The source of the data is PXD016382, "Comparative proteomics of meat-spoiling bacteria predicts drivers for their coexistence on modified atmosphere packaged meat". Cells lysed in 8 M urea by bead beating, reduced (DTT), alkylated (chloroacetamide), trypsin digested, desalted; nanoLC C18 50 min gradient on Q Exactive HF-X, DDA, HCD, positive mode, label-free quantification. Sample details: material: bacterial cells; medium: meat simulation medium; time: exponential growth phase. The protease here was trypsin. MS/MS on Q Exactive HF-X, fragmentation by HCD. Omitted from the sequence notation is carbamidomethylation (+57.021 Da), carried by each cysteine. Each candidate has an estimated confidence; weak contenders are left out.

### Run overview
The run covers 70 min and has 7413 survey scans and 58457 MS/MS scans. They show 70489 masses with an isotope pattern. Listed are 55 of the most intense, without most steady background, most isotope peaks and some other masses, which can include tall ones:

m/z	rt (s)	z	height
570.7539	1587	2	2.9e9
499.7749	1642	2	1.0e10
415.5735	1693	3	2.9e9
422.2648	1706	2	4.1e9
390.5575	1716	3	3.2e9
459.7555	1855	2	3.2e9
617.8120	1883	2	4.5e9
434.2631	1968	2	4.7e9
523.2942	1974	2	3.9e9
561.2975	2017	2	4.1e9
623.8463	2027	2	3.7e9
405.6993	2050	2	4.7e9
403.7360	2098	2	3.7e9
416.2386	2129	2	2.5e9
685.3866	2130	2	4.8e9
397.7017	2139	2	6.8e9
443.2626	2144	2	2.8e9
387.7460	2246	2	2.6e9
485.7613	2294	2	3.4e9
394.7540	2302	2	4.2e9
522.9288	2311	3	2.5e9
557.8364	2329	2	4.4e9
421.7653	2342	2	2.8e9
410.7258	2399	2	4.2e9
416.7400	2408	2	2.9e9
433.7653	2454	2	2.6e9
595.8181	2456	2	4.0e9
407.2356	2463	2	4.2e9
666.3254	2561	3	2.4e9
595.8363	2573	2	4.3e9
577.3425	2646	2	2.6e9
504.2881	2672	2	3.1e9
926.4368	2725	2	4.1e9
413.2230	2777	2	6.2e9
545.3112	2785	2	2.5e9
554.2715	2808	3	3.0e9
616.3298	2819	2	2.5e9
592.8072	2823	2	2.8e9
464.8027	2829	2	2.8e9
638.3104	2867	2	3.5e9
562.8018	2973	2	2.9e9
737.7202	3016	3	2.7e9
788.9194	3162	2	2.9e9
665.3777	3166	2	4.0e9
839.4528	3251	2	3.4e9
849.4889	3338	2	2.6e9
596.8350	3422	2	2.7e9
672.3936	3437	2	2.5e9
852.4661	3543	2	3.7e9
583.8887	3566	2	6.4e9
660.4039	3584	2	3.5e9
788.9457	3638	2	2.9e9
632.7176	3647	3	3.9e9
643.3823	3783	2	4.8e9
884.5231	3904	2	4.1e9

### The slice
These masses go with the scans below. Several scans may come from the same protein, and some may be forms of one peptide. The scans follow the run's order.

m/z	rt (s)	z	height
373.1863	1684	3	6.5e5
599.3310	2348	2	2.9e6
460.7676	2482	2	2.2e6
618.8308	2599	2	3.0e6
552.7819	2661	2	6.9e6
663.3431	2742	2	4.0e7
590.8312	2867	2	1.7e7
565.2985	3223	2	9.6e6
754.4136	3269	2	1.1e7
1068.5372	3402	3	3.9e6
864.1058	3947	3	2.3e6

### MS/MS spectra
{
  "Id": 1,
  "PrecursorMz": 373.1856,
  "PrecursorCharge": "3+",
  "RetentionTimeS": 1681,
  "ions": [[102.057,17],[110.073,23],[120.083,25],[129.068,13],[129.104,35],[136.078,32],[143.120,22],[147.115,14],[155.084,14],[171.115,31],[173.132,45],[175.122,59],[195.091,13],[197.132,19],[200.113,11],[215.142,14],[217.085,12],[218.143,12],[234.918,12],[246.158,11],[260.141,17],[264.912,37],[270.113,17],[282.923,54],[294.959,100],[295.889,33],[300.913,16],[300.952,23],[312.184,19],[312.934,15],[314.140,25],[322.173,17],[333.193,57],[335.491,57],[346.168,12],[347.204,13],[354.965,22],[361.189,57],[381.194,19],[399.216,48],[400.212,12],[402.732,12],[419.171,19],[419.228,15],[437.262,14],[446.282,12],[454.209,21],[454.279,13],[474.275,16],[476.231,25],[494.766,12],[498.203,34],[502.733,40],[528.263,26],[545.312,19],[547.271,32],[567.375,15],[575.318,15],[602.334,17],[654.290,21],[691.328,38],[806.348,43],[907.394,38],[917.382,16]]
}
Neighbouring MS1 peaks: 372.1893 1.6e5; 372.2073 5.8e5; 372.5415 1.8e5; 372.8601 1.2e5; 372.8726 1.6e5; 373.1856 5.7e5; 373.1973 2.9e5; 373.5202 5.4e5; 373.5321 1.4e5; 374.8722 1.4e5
Peptide: LPTDYESHR (prob. 0.99)
Source protein: Putative dioxygenase glyoxylase family protein (BTBSAS_250009, A0A2X0S7D8)
Peak labels: 175.12 = y1 | 312.18 = y2 | 399.22 = y3 | 200.11 = y3++ | 528.26 = y4 | 691.33 = y5 | 346.17 = y5++ | 806.35 = y6 | 454.21 = y7++ | 502.73 = y8++ | 335.49 = y8+++ | 314.14 = int PTD | 102.06 = immonium E | 110.07 = immonium H | 136.08 = immonium Y

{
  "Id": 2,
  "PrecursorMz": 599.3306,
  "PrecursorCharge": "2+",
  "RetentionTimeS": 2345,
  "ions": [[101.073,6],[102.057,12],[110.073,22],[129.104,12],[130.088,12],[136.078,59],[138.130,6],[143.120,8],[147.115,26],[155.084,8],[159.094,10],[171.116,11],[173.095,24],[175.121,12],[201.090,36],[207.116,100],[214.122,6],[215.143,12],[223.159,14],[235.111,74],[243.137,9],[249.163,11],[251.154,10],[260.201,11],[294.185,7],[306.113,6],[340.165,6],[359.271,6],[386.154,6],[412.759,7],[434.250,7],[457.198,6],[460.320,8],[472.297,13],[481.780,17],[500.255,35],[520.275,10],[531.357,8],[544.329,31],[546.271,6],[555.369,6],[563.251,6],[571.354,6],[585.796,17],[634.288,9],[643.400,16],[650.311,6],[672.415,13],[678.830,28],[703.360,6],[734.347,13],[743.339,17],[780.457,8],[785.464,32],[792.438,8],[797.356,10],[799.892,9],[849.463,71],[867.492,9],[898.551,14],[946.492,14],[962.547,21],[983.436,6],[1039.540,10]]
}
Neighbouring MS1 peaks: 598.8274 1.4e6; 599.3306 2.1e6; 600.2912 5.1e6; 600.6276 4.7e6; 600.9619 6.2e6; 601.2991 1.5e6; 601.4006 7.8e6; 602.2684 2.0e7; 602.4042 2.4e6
Peptide: AYIGNM(ox)ATVIK picked at isotope +1 (prob. 0.99)
Source protein: Putative hemin transport system permease protein HrtB (BTBSAS_210012, A0A1D2KDE2)
Peak labels: 147.12 = y1 | 260.20 = y2 | 359.27 = y3 | 460.32 = y4 | 531.36 = y5 | 792.44 = y7 | 849.46 = y8 | 962.55 = y9 | 481.78 = y9++ | 235.11 = b2 | 129.10 = y1-H2O | 130.09 = y1-NH3 | 785.46 = y8-CH4SO | 898.55 = y9-CH4SO | 207.12 = a2 | 143.12 = int IG-CO | 155.08 = int AT-H2O | 171.12 = int IG | 173.10 = int AT | 136.08 = immonium Y

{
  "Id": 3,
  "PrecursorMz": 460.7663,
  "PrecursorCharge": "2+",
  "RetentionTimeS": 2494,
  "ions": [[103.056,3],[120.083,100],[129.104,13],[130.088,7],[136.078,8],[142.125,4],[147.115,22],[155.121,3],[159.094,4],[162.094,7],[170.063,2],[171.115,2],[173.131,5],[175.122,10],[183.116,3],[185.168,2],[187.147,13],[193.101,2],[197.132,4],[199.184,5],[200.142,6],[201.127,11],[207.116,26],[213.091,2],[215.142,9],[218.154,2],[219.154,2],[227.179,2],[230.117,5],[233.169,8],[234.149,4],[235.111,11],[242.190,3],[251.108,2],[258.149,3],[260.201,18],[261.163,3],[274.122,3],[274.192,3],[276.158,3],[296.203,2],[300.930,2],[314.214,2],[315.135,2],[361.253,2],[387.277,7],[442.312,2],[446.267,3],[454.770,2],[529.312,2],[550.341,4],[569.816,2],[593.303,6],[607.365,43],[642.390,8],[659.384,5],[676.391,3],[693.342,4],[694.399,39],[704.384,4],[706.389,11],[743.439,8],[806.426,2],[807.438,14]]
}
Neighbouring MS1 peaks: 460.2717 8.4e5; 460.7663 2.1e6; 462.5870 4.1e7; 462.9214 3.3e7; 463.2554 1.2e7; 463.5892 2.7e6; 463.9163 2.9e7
Peptide: ITLM(ox)GIEK (prob. 0.99)
Source protein: Putative hemin transport system permease protein HrtB (BTBSAS_210012, A0A1D2KDE2)
Peak labels: 147.12 = y1 | 276.16 = y2 | 446.27 = y4 | 593.30 = y5 | 706.39 = y6 | 807.44 = y7 | 215.14 = b2 | 129.10 = y1-H2O | 130.09 = y1-NH3 | 258.15 = y2-H2O | 642.39 = y6-CH4SO | 743.44 = y7-CH4SO | 197.13 = b2-H2O | 187.15 = a2

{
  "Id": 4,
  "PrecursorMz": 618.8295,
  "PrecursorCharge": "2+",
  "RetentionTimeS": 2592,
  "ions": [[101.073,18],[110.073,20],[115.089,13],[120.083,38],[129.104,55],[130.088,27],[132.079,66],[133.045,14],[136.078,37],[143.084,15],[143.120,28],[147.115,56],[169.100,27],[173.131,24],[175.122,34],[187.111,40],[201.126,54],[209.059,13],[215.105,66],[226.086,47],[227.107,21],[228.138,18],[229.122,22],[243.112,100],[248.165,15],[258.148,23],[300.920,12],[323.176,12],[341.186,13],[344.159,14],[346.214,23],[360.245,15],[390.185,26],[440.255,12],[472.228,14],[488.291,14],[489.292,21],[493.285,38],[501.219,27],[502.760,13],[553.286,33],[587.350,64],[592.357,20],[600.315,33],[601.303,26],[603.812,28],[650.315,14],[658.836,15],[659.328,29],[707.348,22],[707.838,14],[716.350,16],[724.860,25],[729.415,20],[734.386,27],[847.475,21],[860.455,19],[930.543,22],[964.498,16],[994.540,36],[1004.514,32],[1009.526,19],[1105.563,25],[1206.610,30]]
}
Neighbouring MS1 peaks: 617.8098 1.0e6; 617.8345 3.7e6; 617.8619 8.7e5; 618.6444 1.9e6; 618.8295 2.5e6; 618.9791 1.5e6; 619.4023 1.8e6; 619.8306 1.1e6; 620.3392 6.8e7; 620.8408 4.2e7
Peptide: NQFIM(ox)PEITK (prob. 0.99)
Source protein: Putative hemin transport system permease protein HrtB (BTBSAS_210012, A0A1D2KDE2)
Peak labels: 147.12 = y1 | 248.17 = y2 | 587.35 = y5 | 734.39 = y6 | 847.48 = y7 | 994.54 = y8 | 243.11 = b2 | 390.19 = b3 | 129.10 = y1-H2O | 130.09 = y1-NH3 | 930.54 = y8-CH4SO | 226.09 = b2-NH3 | 101.07 = immonium Q | 120.08 = immonium F

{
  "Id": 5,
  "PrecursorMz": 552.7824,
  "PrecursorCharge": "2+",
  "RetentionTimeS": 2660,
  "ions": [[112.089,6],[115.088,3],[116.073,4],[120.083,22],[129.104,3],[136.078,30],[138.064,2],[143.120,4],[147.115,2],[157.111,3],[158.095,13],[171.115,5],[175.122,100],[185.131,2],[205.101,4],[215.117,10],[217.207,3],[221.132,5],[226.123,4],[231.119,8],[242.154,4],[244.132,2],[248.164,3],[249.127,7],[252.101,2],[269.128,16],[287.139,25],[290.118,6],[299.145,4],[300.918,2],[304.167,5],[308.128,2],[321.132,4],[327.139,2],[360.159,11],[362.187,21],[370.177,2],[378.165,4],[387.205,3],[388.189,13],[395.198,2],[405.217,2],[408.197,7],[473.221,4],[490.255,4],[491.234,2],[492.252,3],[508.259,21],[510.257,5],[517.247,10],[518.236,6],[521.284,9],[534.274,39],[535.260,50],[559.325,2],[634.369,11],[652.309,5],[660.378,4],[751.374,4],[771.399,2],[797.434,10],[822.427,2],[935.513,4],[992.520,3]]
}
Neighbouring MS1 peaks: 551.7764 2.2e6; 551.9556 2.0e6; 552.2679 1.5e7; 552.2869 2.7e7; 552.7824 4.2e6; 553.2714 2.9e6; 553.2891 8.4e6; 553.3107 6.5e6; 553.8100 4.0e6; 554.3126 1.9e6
Peptide: GSYYILCTK (prob. 0.90)
Source protein: DUF4318 domain-containing protein (CNY62_05375, A0A1D2LP85)
Peak labels: 147.12 = y1 | 248.16 = y2 | 408.20 = y3 | 521.28 = y4 | 634.37 = y5 | 797.43 = y6 | 308.13 = b3 | 129.10 = y1-H2O | 290.12 = b3-H2O | 136.08 = immonium Y
Probable co-eluting peptide: IGALVSMETGK [z=2] - 171.12 = b2 | 242.15 = b3 | 652.31 = y6 | 751.37 = y7 | 992.52 = y10

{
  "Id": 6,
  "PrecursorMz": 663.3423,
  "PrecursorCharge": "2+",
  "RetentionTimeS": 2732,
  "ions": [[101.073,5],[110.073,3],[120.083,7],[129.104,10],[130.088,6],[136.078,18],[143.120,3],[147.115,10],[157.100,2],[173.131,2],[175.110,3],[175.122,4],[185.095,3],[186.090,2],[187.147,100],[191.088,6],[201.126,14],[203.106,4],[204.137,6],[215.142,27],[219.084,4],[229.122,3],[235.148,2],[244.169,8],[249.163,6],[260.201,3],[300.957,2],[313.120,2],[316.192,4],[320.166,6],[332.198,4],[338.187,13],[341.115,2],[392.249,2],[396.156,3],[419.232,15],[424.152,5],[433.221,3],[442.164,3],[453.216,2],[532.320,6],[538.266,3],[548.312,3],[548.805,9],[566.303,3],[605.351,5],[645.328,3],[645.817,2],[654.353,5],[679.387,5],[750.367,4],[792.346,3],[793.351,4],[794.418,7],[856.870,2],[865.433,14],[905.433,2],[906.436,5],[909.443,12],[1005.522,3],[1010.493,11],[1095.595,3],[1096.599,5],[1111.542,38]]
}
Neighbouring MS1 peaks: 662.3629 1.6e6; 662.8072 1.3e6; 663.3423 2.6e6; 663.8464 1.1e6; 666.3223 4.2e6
Peptide: TITTDDFLSQGK (prob. 0.99)
Source protein: Dihydroorotase (pyrC, A0A1D2LDK1)
Peak labels: 147.12 = y1 | 204.14 = y2 | 332.20 = y3 | 419.23 = y4 | 532.32 = y5 | 679.39 = y6 | 794.42 = y7 | 909.44 = y8 | 1010.49 = y9 | 1111.54 = y10 | 215.14 = b2 | 316.19 = b3 | 129.10 = y1-H2O | 130.09 = y1-NH3 | 187.15 = a2 | 173.13 = int LS-CO | 175.11 = int TT-CO | 185.10 = int TT-H2O | 186.09 = int QG | 201.13 = int LS | 203.11 = int TT | 101.07 = immonium Q | 120.08 = immonium F

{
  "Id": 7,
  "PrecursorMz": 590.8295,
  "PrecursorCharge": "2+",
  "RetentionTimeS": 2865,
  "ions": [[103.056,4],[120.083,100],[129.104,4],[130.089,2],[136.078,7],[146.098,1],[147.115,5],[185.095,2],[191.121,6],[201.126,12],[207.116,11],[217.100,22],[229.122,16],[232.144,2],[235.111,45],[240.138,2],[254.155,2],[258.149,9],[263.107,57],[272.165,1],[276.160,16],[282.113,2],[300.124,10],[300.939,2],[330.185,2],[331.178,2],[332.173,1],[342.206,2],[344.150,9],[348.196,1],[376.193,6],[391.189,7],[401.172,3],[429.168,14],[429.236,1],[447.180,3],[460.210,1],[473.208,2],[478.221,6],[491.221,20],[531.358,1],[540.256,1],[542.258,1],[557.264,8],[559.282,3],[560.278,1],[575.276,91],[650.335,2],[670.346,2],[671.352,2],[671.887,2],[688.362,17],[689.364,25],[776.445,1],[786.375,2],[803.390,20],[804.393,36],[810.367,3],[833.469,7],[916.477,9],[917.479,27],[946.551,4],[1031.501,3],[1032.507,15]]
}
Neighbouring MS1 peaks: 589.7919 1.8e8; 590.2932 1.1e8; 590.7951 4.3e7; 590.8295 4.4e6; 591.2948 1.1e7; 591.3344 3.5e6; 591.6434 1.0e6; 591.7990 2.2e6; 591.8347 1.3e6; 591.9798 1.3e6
Peptide: AYIGNMATVIK (prob. 0.90)
Source protein: Putative hemin transport system permease protein HrtB (BTBSAS_210012, A0A1D2KDE2)
Peak labels: 147.12 = y1 | 531.36 = y5 | 776.45 = y7 | 833.47 = y8 | 946.55 = y9 | 235.11 = b2 | 348.20 = b3 | 129.10 = y1-H2O | 130.09 = y1-NH3 | 217.10 = b2-H2O | 330.19 = b3-H2O | 207.12 = a2 | 136.08 = immonium Y
Probable co-eluting peptide: FDIDIPSDEK [z=2] - 263.11 = b2 | 276.16 = y2 | 376.19 = b3 | 391.19 = y3 | 478.22 = y4 | 491.22 = b4 | 575.28 = y5 | 688.36 = y6 | 803.39 = y7 | 916.48 = y8 | 1031.50 = y9

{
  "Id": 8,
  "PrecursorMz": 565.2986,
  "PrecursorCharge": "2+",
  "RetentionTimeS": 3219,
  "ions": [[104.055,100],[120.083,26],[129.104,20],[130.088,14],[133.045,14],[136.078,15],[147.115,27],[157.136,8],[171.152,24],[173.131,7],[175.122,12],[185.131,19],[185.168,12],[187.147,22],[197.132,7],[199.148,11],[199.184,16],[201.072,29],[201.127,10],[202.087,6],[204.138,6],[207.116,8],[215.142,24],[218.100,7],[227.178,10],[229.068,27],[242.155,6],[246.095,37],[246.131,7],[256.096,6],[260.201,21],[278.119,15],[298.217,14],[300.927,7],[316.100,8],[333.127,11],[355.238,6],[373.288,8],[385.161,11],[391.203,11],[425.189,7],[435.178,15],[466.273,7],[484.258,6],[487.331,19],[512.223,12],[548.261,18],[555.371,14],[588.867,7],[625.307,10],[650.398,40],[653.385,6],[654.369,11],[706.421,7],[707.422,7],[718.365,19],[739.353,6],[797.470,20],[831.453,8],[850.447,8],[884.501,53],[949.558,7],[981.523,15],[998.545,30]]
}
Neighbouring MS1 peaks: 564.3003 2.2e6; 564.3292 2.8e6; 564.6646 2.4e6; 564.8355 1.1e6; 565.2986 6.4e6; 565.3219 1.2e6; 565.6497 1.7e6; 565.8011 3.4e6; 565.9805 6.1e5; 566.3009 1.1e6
Peptide: MNSFYNILK (prob. 0.99)
Source protein: DUF4318 domain-containing protein (CNY62_05375, A0A1D2LP85)
Peak labels: 147.12 = y1 | 260.20 = y2 | 373.29 = y3 | 487.33 = y4 | 650.40 = y5 | 797.47 = y6 | 884.50 = y7 | 998.55 = y8 | 246.10 = b2 | 333.13 = b3 | 129.10 = y1-H2O | 130.09 = y1-NH3 | 981.52 = y8-NH3 | 229.07 = b2-NH3 | 316.10 = b3-NH3 | 218.10 = a2 | 199.18 = int IL-CO | 202.09 = int NS | 227.18 = int IL | 278.12 = int YN | 391.20 = int YNI | 425.19 = int FYN | 512.22 = int NSFY | 104.06 = immonium M | 120.08 = immonium F | 136.08 = immonium Y

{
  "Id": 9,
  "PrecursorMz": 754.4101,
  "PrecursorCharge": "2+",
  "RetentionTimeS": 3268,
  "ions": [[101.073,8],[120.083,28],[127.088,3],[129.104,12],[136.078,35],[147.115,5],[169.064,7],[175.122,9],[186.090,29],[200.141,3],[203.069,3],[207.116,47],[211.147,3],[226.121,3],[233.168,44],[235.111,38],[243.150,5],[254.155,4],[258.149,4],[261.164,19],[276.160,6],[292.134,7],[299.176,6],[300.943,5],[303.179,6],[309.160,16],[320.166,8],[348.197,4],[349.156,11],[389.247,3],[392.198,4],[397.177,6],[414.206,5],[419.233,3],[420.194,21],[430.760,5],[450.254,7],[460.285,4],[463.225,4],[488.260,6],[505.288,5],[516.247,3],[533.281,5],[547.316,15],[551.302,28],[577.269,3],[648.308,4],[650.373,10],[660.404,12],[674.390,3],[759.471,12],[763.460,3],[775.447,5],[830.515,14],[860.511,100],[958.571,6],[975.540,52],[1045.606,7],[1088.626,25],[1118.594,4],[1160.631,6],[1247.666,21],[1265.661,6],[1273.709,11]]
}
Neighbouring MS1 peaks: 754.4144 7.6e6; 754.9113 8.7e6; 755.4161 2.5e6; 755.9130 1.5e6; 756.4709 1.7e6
Peptide: LFSDSQAVISAIEK (prob. 0.90)
Source protein: Ribonuclease HI (rnhA, A0A1D2LZY4)
Peak labels: 147.12 = y1 | 276.16 = y2 | 389.25 = y3 | 460.29 = y4 | 547.32 = y5 | 660.40 = y6 | 759.47 = y7 | 830.52 = y8 | 958.57 = y9 | 1045.61 = y10 | 1160.63 = y11 | 1247.67 = y12 | 261.16 = b2 | 348.20 = b3 | 463.23 = b4 | 129.10 = y1-H2O | 258.15 = y2-H2O | 243.15 = b2-H2O | 233.17 = a2 | 299.18 = int QAV | 101.07 = immonium Q | 120.08 = immonium F
Probable co-eluting peptide: AYGQIDPLVTFQR [z=2] - 175.12 = y1 | 235.11 = b2 | 292.13 = b3 | 420.19 = b4 | 450.25 = y3 | 533.28 = b5 | 551.30 = y4 | 648.31 = b6 | 650.37 = y5 | 763.46 = y6 | 860.51 = y7 | 975.54 = y8 | 1088.63 = y9 | 1273.71 = y11

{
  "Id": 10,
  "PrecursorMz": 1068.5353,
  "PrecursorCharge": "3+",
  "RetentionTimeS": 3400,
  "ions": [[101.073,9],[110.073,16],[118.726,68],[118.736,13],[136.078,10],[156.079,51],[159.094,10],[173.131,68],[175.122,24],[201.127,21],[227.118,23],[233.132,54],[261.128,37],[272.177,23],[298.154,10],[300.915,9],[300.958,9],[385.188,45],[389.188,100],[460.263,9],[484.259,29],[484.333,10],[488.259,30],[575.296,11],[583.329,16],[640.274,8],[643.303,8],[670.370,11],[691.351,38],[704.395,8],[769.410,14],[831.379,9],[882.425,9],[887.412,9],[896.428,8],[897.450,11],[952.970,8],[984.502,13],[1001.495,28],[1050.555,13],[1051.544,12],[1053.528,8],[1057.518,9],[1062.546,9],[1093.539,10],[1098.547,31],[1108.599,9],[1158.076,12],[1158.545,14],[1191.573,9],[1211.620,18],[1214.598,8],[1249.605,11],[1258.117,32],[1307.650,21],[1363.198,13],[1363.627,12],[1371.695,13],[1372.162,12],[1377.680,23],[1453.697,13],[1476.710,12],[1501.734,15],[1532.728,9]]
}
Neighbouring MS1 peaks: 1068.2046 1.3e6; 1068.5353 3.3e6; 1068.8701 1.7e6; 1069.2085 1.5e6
Peptide: none found

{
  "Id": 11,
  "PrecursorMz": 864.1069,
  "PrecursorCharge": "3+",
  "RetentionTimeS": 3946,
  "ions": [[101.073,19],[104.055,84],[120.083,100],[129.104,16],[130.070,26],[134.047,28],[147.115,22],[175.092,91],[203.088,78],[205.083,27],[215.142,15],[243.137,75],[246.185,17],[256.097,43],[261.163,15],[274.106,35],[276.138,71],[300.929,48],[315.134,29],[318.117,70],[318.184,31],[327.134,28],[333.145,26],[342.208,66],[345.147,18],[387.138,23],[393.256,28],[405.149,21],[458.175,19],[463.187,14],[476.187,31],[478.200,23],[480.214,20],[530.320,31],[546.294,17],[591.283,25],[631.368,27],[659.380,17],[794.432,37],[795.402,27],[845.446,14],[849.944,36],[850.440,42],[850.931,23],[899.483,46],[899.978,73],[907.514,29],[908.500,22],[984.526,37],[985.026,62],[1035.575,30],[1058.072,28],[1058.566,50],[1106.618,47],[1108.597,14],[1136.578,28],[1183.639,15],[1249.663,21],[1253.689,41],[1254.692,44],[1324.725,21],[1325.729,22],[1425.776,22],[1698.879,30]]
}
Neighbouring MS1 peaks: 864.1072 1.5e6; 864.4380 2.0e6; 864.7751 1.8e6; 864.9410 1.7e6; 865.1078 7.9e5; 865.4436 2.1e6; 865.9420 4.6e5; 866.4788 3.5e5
Peptide: MADSAFGIVGSETAFAQLYTHFVK (prob. 0.99)
Source protein: Dihydroorotase (pyrC, A0A1D2LDK1)
Peak labels: 147.12 = y1 | 246.19 = y2 | 393.26 = y3 | 530.32 = y4 | 631.37 = y5 | 794.43 = y6 | 907.51 = y7 | 1035.58 = y8 | 1106.62 = y9 | 1253.69 = y10 | 1324.73 = y11 | 1425.78 = y12 | 1698.88 = y15 | 849.94 = y15++ | 899.48 = y16++ | 984.53 = y18++ | 1058.07 = y19++ | 203.09 = b2 | 318.12 = b3 | 405.15 = b4 | 476.19 = b5 | 129.10 = y1-H2O | 387.14 = b4-H2O | 458.18 = b5-H2O | 175.09 = a2 | 256.10 = int ADS-H2O | 274.11 = int ADS | 276.14 = int AFG | 318.18 = int FGI | 345.15 = int ADSA | 101.07 = immonium Q | 104.06 = immonium M | 120.08 = immonium F | 850.44 = y15++ isotope | 899.98 = y16++ isotope | 985.03 = y18++ isotope | 1058.57 = y19++ isotope | 1254.69 = y10 isotope | 1325.73 = y11 isotope

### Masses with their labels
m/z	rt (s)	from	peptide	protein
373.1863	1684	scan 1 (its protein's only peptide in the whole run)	LPTDYESHR	Putative dioxygenase glyoxylase family protein (A0A2X0S7D8) (rests on one peptide)
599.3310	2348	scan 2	AYIGNM(ox)ATVIK picked at isotope +1	Putative hemin transport system permease protein HrtB (A0A1D2KDE2)
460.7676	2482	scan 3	ITLM(ox)GIEK	Putative hemin transport system permease protein HrtB (A0A1D2KDE2)
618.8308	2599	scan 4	NQFIM(ox)PEITK	Putative hemin transport system permease protein HrtB (A0A1D2KDE2)
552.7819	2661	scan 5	GSYYILCTK	DUF4318 domain-containing protein (A0A1D2LP85)
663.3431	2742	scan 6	TITTDDFLSQGK	pyrC
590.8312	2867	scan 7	AYIGNMATVIK	Putative hemin transport system permease protein HrtB (A0A1D2KDE2)
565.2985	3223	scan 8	MNSFYNILK	DUF4318 domain-containing protein (A0A1D2LP85)
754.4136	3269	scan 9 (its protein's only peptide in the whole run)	LFSDSQAVISAIEK	rnhA (rests on one peptide)
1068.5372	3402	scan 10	unassigned	-
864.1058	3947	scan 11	MADSAFGIVGSETAFAQLYTHFVK	pyrC

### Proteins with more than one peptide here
- Scans 2, 3, 4 and 7: 3 peptides of Putative hemin transport system permease protein HrtB (BTBSAS_210012, A0A1D2KDE2). These scans cover residues 86-96 and 106-123 of its 358 residues.
- Scans 5 and 8: 2 peptides of DUF4318 domain-containing protein (CNY62_05375, A0A1D2LP85). These scans cover residues 1-9 and 73-81 of its 83 residues.
- Scans 6 and 11: 2 peptides of Dihydroorotase (pyrC, A0A1D2LDK1). These scans cover residues 321-344 and 390-401 of its 428 residues.